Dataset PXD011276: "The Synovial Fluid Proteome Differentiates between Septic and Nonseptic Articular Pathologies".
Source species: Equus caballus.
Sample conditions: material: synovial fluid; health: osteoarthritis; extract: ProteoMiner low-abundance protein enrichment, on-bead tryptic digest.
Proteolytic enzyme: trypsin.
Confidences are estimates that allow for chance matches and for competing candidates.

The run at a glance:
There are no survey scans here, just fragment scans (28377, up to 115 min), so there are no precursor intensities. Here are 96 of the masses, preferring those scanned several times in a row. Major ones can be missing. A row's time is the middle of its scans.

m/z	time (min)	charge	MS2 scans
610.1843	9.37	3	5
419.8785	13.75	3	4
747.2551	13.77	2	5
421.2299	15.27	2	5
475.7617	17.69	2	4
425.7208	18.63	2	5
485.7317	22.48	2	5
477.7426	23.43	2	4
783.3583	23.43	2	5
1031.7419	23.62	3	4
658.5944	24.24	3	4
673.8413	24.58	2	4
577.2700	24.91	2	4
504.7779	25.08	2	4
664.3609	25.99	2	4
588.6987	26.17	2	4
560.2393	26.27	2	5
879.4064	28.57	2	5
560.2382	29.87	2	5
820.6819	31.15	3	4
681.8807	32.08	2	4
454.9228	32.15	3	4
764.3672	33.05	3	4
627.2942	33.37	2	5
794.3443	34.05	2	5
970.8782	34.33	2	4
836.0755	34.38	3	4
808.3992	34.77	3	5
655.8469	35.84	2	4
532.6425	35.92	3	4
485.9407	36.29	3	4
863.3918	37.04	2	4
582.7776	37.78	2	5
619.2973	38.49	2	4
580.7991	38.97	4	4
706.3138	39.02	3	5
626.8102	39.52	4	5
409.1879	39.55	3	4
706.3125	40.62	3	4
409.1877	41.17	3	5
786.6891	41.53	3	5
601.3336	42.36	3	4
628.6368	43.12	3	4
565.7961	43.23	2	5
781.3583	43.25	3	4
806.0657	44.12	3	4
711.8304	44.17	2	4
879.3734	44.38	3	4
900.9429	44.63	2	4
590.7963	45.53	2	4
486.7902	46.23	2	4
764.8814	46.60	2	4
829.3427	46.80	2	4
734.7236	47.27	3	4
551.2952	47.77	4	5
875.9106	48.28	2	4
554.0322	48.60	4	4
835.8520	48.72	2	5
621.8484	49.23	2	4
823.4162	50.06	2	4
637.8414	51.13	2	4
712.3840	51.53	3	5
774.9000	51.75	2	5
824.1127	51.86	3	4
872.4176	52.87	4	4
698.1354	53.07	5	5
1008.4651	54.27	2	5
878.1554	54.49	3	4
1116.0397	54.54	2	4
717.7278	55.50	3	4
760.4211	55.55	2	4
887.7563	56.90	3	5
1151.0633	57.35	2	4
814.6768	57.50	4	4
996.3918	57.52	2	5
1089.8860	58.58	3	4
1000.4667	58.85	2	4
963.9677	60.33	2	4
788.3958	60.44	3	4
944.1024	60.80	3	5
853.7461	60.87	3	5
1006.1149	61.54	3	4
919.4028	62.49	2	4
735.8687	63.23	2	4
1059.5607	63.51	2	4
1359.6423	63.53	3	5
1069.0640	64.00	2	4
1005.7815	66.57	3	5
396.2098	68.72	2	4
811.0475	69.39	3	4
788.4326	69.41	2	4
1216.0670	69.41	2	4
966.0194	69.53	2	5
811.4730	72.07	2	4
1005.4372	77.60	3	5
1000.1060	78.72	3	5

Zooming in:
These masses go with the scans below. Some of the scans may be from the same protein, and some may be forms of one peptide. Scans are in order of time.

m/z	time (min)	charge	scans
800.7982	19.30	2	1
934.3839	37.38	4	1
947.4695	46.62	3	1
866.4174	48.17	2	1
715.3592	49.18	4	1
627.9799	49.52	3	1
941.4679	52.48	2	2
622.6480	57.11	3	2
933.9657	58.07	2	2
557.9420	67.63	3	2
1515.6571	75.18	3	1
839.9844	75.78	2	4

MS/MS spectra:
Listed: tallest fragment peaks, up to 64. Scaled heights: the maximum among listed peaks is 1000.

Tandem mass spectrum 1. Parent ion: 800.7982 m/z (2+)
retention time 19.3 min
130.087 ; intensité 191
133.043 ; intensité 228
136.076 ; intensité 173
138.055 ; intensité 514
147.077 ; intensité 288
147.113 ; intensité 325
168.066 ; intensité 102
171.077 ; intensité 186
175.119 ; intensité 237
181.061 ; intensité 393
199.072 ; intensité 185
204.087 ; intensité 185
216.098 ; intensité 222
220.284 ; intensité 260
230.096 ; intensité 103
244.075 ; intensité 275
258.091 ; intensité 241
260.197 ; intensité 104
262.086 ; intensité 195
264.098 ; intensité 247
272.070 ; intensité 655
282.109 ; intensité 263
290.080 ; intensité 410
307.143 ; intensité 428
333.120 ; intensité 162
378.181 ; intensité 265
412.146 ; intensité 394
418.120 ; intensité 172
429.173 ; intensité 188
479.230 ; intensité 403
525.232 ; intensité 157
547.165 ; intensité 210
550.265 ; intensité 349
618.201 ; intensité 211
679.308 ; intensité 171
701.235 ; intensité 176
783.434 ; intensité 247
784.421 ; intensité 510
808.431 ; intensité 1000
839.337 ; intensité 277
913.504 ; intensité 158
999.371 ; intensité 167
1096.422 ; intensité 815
Rank 1: EC[Carbamidomethyl]TNPC[Carbamidomethyl]C[Carbamidomethyl]EATAC[Carbamidomethyl]K
Probability: 99%
Alternatives: nothing close
Peak annotations:
- 1096.42: y_9+
- 272.07: b_2-H2O+
- 307.14: y_2+
- 290.08: b_2+
- 479.23: y_4+
- 550.27: y_5+
- 147.11: y_1+
- 839.34: y_7+
- 378.18: y_3+
- 133.04: imm(C(cam))
- 618.20: int. PC[Carbamidomethyl]C[Carbamidomethyl]EA
- 547.17: int. PC[Carbamidomethyl]C[Carbamidomethyl]E
- 262.09: a_2+
- 130.09: y_1-NH3+
- 418.12: int. PC[Carbamidomethyl]C[Carbamidomethyl]
- 679.31: y_6+
- 999.37: y_8+
- 333.12: int. TAC[Carbamidomethyl]

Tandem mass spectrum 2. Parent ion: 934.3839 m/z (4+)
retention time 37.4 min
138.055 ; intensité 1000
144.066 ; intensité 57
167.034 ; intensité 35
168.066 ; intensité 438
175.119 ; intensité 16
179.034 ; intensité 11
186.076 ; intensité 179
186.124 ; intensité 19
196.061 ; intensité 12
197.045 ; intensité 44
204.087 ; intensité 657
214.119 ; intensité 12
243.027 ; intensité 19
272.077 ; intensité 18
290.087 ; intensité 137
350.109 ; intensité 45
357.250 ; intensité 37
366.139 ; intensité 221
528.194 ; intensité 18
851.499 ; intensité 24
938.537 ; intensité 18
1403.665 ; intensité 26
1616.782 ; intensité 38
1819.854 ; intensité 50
Rank 1: NVSSMC[Carbamidomethyl]SPNSPVPIK with an N-glycan of about 2117 Da, composition not settled, taking the precursor as the M+1 isotope peak
Probability: 90%
Alternatives: nothing close
Peak annotations:
- 138.06: HexNAc fragment
- 204.09: HexNAc
- 168.07: HexNAc-2H2O
- 366.14: HexHexNAc
- 186.08: HexNAc-H2O
- 144.07: HexNAc fragment
- 1819.85: Y1+
- 1616.78: Y0+
- 357.25: y_3+
- 1403.67: y_13+
- 851.50: y_8+
- 186.12: a_2+
- 528.19: Hex2HexNAc
- 938.54: y_9+
- 214.12: b_2+

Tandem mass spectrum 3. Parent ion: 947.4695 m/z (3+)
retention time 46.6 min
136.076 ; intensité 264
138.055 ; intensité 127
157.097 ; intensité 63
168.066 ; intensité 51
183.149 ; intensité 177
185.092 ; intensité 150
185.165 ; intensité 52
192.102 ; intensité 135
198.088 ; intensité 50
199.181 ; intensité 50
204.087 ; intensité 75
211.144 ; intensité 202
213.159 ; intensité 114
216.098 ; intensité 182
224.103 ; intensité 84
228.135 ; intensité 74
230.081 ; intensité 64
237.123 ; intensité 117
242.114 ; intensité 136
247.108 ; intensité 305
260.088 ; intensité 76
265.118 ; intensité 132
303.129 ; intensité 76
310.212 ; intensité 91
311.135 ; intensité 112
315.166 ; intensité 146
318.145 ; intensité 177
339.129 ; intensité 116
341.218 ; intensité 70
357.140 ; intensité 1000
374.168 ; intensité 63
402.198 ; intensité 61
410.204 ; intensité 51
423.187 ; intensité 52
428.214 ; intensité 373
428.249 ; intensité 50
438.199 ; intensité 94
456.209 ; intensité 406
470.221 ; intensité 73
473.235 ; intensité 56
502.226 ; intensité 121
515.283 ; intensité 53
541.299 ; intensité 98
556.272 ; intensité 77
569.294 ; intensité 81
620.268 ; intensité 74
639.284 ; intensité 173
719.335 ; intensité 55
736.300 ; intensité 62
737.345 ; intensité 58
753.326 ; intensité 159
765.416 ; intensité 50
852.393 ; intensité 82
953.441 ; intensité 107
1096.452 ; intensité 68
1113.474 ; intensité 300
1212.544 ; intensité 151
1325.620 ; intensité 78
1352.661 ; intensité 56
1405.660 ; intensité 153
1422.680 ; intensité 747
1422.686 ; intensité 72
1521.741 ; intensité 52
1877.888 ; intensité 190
Rank 1: YTASSQVLLPSGDVPLVC[Carbamidomethyl]TVNHSN[Ammonia-loss]GNK
Probability: 35%
Alternatives: YTASSQVLLPSGDVPLVC[Carbamidomethyl]TVNHSNGN[Ammonia-loss]K (confidence 35%); another sequence or form (confidence 30%)
The site of the modification is ambiguous.
Peak annotations for the first candidate:
- 357.14: int. PSGD
- 1422.68: y_13+
- 456.21: int. PSGDV
- 247.11: b_2-H2O+
- 1113.47: y_10+
- 136.08: imm(Y)
- 211.14: int. LP
- 1877.89: y_18+
- 216.10: int. SQ
- 183.15: int. LP-CO
- 318.15: b_3-H2O+
- 639.28: y_6+
- 753.33: y_7+
- 1405.66: y_13-NH3+
- 1212.54: y_11+
- 185.09: int. PS
- 315.17: int. SQV
- 242.11: int. PSG
- 265.12: b_2+
- 502.23: y_5+
- 237.12: a_2+
- 213.16: int. VL
- 953.44: y_9+
- 310.21: int. VPL
- 224.10: int. PSG-H2O
- 852.39: y_8+
- 1325.62: y_12+
- 303.13: int. SSQ
- 260.09: int. SGD
- 228.14: int. QV
- 620.27: b_6-H2O+
- 341.22: int. QVL
- 1096.45: y_10-NH3+
- 374.17: int. ASSQ
- 157.10: int. PS-CO
- 736.30: y_7-NH3+
- 402.20: int. SSQV
- 737.35: b_7+
- 719.34: b_7-H2O+
- 1521.74: y_14+
- 185.17: int. VL-CO
- 423.19: b_4+
- 428.25: int. SQVL
- 198.09: int. SQ-H2O

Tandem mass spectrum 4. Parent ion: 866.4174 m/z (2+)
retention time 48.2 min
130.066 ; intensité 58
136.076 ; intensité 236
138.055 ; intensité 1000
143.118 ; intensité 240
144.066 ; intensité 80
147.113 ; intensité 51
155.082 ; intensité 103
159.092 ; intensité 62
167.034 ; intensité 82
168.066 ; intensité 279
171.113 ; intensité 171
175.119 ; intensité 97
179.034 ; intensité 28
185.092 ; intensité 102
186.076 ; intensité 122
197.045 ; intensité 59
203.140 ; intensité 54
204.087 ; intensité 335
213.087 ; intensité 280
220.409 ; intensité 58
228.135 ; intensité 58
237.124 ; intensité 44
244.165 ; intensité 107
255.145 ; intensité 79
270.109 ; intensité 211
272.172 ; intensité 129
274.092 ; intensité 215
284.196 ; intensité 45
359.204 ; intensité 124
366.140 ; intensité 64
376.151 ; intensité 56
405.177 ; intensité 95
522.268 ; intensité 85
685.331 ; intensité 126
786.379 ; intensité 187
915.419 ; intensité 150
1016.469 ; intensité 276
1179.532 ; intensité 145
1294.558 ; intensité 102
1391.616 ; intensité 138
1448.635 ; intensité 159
Rank 1: GLLGPDYTETYYSPR
Probability: 99%
Alternatives: nothing close
Peak annotations:
- 213.09: int. PD
- 1016.47: y_8+
- 143.12: a_2+
- 136.08: imm(Y)
- 270.11: int. GPD
- 786.38: y_6+
- 171.11: b_2+
- 1448.64: y_12+
- 915.42: y_7+
- 1179.53: y_9+
- 1391.62: y_11+
- 272.17: y_2+
- 685.33: y_5+
- 359.20: y_3+
- 155.08: int. GP
- 1294.56: y_10+
- 185.09: int. SP
- 175.12: y_1+
- 522.27: y_4+
- 255.15: y_2-NH3+
- 376.15: int. PDY
- 284.20: b_3+

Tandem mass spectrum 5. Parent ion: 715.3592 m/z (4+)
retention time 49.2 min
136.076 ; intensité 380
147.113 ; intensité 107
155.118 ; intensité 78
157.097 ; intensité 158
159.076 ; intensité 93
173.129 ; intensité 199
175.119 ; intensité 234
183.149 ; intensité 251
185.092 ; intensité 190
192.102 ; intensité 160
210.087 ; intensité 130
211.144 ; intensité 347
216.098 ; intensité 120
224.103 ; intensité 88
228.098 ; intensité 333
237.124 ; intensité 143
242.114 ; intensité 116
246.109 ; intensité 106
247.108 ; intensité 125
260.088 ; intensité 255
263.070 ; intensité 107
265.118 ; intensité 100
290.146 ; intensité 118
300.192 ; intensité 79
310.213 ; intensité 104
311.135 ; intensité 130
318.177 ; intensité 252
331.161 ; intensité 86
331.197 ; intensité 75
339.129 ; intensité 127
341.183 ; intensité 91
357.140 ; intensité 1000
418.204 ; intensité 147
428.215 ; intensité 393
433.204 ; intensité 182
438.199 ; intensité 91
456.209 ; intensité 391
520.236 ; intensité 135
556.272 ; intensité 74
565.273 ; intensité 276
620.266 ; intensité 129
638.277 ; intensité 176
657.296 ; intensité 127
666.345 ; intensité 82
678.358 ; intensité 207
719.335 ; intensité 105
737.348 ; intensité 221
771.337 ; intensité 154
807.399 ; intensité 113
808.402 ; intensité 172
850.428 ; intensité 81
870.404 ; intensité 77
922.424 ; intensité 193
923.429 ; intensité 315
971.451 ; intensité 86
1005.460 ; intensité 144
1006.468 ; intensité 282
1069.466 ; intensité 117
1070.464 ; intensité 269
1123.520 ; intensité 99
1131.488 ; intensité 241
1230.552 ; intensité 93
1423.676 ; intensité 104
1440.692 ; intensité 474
Rank 1: YTASSQVLLPSGDVPLVC[Carbamidomethyl]TVNHSN[Deamidated]GNK
Probability: 98%
Alternatives: nothing close
Peak annotations:
- 357.14: int. PSGD
- 1440.69: y_13+
- 456.21: int. PSGDV
- 136.08: imm(Y)
- 228.10: int. ASS-H2O
- 260.09: int. SGD
- 318.18: y_3+
- 1131.49: y_10+
- 737.35: b_7+
- 433.20: y_4+
- 638.28: b_6+
- 771.34: y_7+
- 237.12: a_2+
- 520.24: y_5+
- 620.27: b_6-H2O+
- 657.30: y_6+
- 247.11: b_2-H2O+
- 242.11: int. PSG
- 147.11: y_1+
- 246.11: int. ASS
- 719.34: b_7-H2O+
- 310.21: int. VPL
- 1423.68: y_13-NH3+
- 265.12: b_2+
- 1230.55: y_11+
- 224.10: int. PSG-H2O
- 971.45: y_9+
- 850.43: b_8+
- 870.40: y_8+

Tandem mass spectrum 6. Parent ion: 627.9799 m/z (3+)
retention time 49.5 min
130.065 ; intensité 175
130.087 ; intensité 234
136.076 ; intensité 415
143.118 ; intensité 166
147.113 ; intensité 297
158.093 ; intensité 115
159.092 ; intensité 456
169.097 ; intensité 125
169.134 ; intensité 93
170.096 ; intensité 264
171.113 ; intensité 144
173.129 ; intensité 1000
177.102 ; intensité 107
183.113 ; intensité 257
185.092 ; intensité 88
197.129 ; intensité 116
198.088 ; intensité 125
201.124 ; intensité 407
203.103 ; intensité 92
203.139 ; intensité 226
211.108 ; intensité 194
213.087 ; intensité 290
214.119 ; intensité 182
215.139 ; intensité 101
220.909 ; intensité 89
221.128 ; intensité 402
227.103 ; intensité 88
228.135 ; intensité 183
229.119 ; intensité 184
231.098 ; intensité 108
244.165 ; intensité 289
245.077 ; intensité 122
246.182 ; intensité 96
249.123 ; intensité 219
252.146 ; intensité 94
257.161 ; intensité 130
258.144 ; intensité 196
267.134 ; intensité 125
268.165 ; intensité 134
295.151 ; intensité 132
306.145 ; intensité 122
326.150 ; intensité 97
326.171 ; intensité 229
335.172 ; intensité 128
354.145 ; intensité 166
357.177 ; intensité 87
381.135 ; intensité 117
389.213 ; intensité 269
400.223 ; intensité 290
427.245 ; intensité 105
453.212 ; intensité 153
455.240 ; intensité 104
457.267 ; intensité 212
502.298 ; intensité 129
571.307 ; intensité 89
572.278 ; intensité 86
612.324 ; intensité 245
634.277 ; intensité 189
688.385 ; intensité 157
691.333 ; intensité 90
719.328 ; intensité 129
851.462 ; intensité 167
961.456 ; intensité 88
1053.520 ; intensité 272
Rank 1: VTSM[Oxidation]LTITESDWLNQK
Probability: 90%
Alternatives: nothing close
Peak annotations:
- 173.13: a_2+
- 159.09: imm(W)
- 201.12: b_2+
- 147.11: y_1+
- 389.21: y_3+
- 183.11: b_2-H2O+
- 130.09: y_1-NH3+
- 258.14: y_2-NH3+
- 257.16: y_2-H2O+
- 502.30: y_4+

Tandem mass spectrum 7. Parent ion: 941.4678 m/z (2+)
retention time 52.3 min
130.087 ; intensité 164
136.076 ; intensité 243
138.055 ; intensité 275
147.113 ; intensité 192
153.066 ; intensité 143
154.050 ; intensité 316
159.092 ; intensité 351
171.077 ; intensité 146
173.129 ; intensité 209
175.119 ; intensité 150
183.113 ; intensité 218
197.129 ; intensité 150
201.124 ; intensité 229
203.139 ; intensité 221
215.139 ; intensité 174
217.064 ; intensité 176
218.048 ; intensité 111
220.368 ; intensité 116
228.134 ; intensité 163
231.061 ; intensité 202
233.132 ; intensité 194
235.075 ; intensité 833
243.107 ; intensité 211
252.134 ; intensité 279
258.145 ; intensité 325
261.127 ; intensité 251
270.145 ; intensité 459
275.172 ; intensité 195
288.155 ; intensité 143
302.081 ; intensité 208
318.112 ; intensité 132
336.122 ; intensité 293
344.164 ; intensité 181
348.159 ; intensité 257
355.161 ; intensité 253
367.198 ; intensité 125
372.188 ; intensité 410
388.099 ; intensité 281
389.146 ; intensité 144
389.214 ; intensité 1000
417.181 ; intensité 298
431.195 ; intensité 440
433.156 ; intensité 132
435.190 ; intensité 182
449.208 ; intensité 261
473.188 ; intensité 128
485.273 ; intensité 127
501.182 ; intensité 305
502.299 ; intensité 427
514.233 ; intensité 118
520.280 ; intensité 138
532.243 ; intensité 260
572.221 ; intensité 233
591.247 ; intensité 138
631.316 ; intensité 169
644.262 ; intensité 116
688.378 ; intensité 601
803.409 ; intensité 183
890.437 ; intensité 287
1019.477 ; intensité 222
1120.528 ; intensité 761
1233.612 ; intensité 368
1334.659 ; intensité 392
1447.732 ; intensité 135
Same neutral mass as scan 6, at another charge, but 3 min later. The peaks in common include scan 6's b_2+, y_1+, y_3+ and y_4+.
Rank 1: VTSM[Oxidation]LTITESDWLNQK
Probability: 99%
Alternatives: nothing close
Peak annotations:
- 389.21: y_3+
- 235.08: int. SM[Oxidation]
- 1120.53: y_9+
- 688.38: y_5+
- 270.15: b_3-H2O+
- 502.30: y_4+
- 372.19: y_3-NH3+
- 1334.66: y_11+
- 1233.61: y_10+
- 159.09: imm(W)
- 258.15: y_2-NH3+
- 417.18: b_4-H2O+
- 336.12: int. TSM[Oxidation]
- 890.44: y_7+
- 449.21: int. TSM[Oxidation]L
- 348.16: int. SM[Oxidation]L
- 261.13: int. M[Oxidation]L
- 201.12: b_2+
- 1019.48: y_8+
- 183.11: b_2-H2O+
- 243.11: int. NQ
- 173.13: a_2+
- 275.17: y_2+
- 233.13: int. M[Oxidation]L-CO
- 147.11: y_1+
- 803.41: y_6+
- 435.19: b_4+
- 217.06: int. SM[Oxidation]-H2O
- 215.14: int. LT
- 631.32: b_6-H2O+
- 130.09: y_1-NH3+
- 228.13: int. LN
- 197.13: int. LT-H2O
- 389.15: int. SDW
- 288.16: b_3+
- 1447.73: y_12+
- 318.11: int. TSM[Oxidation]-H2O
- 433.16: int. TESD
- 485.27: y_4-NH3+

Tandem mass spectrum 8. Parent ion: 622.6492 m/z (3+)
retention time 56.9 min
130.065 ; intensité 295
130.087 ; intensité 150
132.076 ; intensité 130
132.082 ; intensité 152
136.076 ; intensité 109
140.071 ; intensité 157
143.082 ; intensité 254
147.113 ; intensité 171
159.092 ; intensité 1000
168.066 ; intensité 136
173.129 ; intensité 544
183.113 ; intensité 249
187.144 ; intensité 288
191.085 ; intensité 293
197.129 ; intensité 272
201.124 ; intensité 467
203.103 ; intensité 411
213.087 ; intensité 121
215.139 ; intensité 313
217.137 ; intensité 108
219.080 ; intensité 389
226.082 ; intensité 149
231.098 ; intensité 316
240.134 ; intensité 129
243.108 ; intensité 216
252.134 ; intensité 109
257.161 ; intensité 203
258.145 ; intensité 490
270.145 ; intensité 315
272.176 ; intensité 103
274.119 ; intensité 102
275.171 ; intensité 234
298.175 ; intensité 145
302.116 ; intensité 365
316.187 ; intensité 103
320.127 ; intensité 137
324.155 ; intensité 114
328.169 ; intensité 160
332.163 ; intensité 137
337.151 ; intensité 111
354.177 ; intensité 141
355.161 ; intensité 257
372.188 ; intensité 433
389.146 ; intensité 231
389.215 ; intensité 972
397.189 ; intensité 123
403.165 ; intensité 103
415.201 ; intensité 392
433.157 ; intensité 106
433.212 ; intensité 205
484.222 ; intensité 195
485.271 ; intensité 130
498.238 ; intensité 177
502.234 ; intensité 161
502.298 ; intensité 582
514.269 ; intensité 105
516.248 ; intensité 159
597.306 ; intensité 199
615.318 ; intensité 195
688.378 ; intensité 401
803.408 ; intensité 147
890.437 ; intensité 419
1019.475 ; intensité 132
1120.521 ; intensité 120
Compared with scan 6, the neutral mass is about 15.99 Da lighter. Recurring here: scan 6's b_2+, y_1+, y_3+ and y_4+.
Rank 1: VTSMLTITESDWLNQK
Probability: 99%
Alternatives: nothing close
Peak annotations:
- 159.09: imm(W)
- 389.22: y_3+
- 502.30: y_4+
- 173.13: a_2+
- 258.15: y_2-NH3+
- 201.12: b_2+
- 372.19: y_3-NH3+
- 890.44: y_7+
- 203.10: int. TE-CO
- 688.38: y_5+
- 415.20: int. DWL
- 219.08: int. SM
- 302.12: int. DW
- 231.10: int. TE
- 270.15: b_3-H2O+
- 215.14: int. LT
- 191.09: int. SM-CO
- 187.14: int. LT-CO
- 197.13: int. LT-H2O
- 183.11: b_2-H2O+
- 275.17: y_2+
- 389.15: int. SDW
- 243.11: int. NQ
- 433.21: int. TSML
- 257.16: y_2-H2O+
- 615.32: b_6-H2O+
- 147.11: y_1+
- 130.09: y_1-NH3+
- 803.41: y_6+
- 298.18: int. TIT-H2O
- 320.13: int. TSM
- 332.16: int. SML
- 1019.48: y_8+
- 485.27: y_4-NH3+
- 213.09: int. TE-H2O
- 1120.52: y_9+
- 433.16: int. TESD
- 514.27: b_5-H2O+
- 316.19: int. TIT
- 274.12: int. DW-CO

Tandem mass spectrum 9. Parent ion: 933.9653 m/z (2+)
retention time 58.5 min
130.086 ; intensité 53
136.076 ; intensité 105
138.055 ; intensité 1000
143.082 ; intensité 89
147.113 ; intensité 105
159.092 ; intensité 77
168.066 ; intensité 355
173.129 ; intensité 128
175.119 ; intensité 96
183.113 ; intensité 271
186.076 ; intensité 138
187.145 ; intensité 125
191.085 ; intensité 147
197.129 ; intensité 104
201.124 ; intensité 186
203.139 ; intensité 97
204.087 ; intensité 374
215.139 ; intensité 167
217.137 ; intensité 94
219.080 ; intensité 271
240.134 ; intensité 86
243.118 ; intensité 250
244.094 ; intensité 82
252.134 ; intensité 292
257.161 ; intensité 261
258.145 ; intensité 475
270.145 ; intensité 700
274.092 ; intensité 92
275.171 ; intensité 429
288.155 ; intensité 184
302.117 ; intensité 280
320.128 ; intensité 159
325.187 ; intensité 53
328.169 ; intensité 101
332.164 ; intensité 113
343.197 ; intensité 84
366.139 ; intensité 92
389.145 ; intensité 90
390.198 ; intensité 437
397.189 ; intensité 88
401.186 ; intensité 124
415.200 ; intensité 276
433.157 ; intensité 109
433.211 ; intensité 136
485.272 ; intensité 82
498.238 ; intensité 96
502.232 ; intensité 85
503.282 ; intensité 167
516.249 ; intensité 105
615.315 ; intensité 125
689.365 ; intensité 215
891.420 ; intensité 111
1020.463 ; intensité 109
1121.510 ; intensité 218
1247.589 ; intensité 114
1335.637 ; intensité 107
Compared with scan 8, this peptide measures about 0.99 Da heavier. Shared peaks include scan 8's b_2+, y_1+ and y_2+. Moved by the same mass: scan 8's y_3+ to 390.20, y_4+ to 503.28, y_5+ to 689.37, y_7+ to 891.42, y_8+ to 1020.46.
Rank 1: VTSMLTITESDWLN[Deamidated]QK
Probability: 99%
Alternatives: nothing close
Peak annotations:
- 270.15: b_3-H2O+
- 258.15: y_2-NH3+
- 390.20: y_3+
- 275.17: y_2+
- 302.12: int. TSM-H2O
- 415.20: int. DWL
- 183.11: b_2-H2O+
- 219.08: int. SM
- 257.16: y_2-H2O+
- 1121.51: y_9+
- 689.37: y_5+
- 201.12: b_2+
- 288.16: b_3+
- 215.14: int. LT
- 503.28: y_4+
- 320.13: int. TSM
- 191.09: int. SM-CO
- 433.21: int. TSML
- 173.13: a_2+
- 615.32: b_6-H2O+
- 187.15: int. LT-CO
- 401.19: b_4-H2O+
- 332.16: int. SML
- 891.42: y_7+
- 1020.46: y_8+
- 433.16: int. TESD
- 1335.64: y_11+
- 147.11: y_1+
- 197.13: int. LT-H2O
- 389.15: int. SDW
- 502.23: int. SDWL
- 244.09: int. N[Deamidated]Q
- 485.27: y_4-H2O+
- 159.09: imm(W)
- 130.09: y_1-NH3+

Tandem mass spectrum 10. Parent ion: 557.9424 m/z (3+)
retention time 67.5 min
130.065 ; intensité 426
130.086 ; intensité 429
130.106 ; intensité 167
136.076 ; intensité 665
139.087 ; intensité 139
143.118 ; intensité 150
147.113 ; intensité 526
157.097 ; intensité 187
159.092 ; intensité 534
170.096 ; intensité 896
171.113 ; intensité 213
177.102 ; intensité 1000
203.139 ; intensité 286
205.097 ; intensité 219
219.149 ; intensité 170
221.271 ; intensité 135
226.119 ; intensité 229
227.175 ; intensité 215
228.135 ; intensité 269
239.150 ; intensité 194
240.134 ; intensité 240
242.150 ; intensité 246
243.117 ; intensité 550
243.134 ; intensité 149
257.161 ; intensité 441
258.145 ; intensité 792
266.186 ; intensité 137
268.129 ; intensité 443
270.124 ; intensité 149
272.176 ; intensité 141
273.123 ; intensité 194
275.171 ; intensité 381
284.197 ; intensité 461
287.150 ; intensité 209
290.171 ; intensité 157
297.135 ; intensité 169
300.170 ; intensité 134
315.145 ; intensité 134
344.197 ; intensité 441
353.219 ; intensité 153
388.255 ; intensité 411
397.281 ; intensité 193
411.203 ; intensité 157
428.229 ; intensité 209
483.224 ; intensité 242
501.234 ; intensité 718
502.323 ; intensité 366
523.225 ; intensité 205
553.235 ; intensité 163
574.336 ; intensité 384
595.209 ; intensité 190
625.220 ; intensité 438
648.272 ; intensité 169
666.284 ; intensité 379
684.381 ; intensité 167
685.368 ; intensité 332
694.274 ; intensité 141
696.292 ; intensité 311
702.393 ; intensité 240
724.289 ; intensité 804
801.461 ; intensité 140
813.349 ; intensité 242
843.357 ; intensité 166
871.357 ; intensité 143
Rank 1: GFSPPDVFVQWLQK with an aluminium ion in place of three protons (+23.958 Da); the site is not settled
Probability: 90%
Alternatives: nothing close
Peak annotations:
- 177.10: a_2+
- 724.29: b_7+
- 258.15: y_2-NH3+
- 159.09: imm(W)
- 147.11: y_1+
- 257.16: y_2-H2O+
- 625.22: b_6+
- 130.09: y_1-NH3+
- 388.26: y_3+
- 574.34: y_4+
- 275.17: y_2+
- 685.37: y_5-NH3+
- 696.29: a_7+
- 702.39: y_5+
- 205.10: b_2+
- 428.23: int. QWL
- 843.36: a_8+
- 871.36: b_8+
- 801.46: y_6+

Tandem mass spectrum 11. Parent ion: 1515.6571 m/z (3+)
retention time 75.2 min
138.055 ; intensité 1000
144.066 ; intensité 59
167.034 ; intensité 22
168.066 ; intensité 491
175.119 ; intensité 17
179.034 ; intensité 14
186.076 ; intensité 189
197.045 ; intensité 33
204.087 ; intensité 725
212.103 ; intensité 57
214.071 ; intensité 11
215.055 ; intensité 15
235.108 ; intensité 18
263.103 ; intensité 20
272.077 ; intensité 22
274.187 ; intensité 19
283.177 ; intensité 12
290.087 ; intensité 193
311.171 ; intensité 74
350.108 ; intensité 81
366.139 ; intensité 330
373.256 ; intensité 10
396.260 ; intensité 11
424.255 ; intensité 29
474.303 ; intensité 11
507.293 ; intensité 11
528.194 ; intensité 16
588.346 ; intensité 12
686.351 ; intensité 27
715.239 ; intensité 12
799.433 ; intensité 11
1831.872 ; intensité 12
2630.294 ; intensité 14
Rank 1: not identified

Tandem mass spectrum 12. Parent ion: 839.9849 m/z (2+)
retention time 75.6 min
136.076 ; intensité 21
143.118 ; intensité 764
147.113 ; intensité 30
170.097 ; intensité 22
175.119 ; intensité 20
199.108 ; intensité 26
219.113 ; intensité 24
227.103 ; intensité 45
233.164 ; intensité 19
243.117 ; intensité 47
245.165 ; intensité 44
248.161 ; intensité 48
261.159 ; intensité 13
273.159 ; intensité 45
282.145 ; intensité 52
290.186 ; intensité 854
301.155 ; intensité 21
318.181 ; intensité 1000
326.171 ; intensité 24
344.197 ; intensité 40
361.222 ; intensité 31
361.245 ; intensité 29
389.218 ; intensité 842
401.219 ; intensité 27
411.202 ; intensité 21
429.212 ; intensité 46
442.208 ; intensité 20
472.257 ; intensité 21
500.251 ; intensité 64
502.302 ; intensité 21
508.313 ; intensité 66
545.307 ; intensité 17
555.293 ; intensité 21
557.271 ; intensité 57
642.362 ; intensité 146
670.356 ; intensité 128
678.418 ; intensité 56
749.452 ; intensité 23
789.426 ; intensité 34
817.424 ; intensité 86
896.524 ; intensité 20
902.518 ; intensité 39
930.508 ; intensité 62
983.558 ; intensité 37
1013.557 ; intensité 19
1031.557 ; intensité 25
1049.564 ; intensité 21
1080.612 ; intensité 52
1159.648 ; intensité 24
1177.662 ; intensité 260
Rank 1: [Carbamidomethyl]-IFAIPPSFAGIFLTK
Probability: 70%
Alternatives: another sequence or form (confidence 30%)
Peak annotations:
- 318.18: b_2+
- 290.19: a_2+
- 389.22: b_3+
- 143.12: a_1+
- 1177.66: y_11+
- 508.31: y_4+
- 500.25: int. PPSFA
- 930.51: b_8+
- 557.27: int. PPSFAG
- 678.42: y_6+
- 1080.61: y_10+
- 282.15: int. PPS
- 248.16: y_2+
- 429.21: int. PPSF
- 902.52: a_8+
- 983.56: y_9+
- 361.22: a_3+
- 147.11: y_1+
- 361.25: y_3+
- 219.11: int. FA
- 1159.65: y_11-H2O+
- 749.45: y_7+
- 502.30: b_4+
- 896.52: y_8+
- 233.16: int. IF-CO
- 261.16: int. IF

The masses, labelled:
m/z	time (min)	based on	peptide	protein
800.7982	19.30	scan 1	EC[Carbamidomethyl]TNPC[Carbamidomethyl]C[Carbamidomethyl]EATAC[Carbamidomethyl]K	ADAMDEC1
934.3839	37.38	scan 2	NVSSMC[Carbamidomethyl]SPNSPVPIK with an N-glycan of about 2117 Da, composition not settled, taking the precursor as the M+1 isotope peak	IGHM
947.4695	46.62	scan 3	YTASSQVLLPSGDVPLVC[Carbamidomethyl]TVNHSN[Ammonia-loss]GNK (only a guess)	IGHM, if the peptide is right
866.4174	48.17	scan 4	GLLGPDYTETYYSPR	ADAMDEC1
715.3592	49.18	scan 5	YTASSQVLLPSGDVPLVC[Carbamidomethyl]TVNHSN[Deamidated]GNK	IGHM
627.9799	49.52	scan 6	VTSM[Oxidation]LTITESDWLNQK	IGHM
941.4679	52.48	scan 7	VTSM[Oxidation]LTITESDWLNQK	IGHM
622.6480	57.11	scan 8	VTSMLTITESDWLNQK	IGHM
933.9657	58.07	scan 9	VTSMLTITESDWLN[Deamidated]QK	IGHM
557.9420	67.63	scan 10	GFSPPDVFVQWLQK plus an aluminium ion in place of three protons (+23.958 Da), site not determined	IGHM
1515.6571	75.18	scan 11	not assigned	-
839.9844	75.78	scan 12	[Carbamidomethyl]-IFAIPPSFAGIFLTK (uncertain)	IGHM, if the peptide is right

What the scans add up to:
- Scans 1 and 4: 2 peptides of ADAM like decysin 1 (ADAMDEC1, F7D823). These scans cover residues 96-110 and 442-454 of its 471 residues.
- Scans 2, 5, 6, 7, 8, 9 and 10: 4 peptides of Ig mu chain C region (IGHM, A0A3Q2H908). These scans cover residues 196-222, 305-320, 336-350 and 482-495 of its 601 residues. Scans 3 and 12 may belong here too.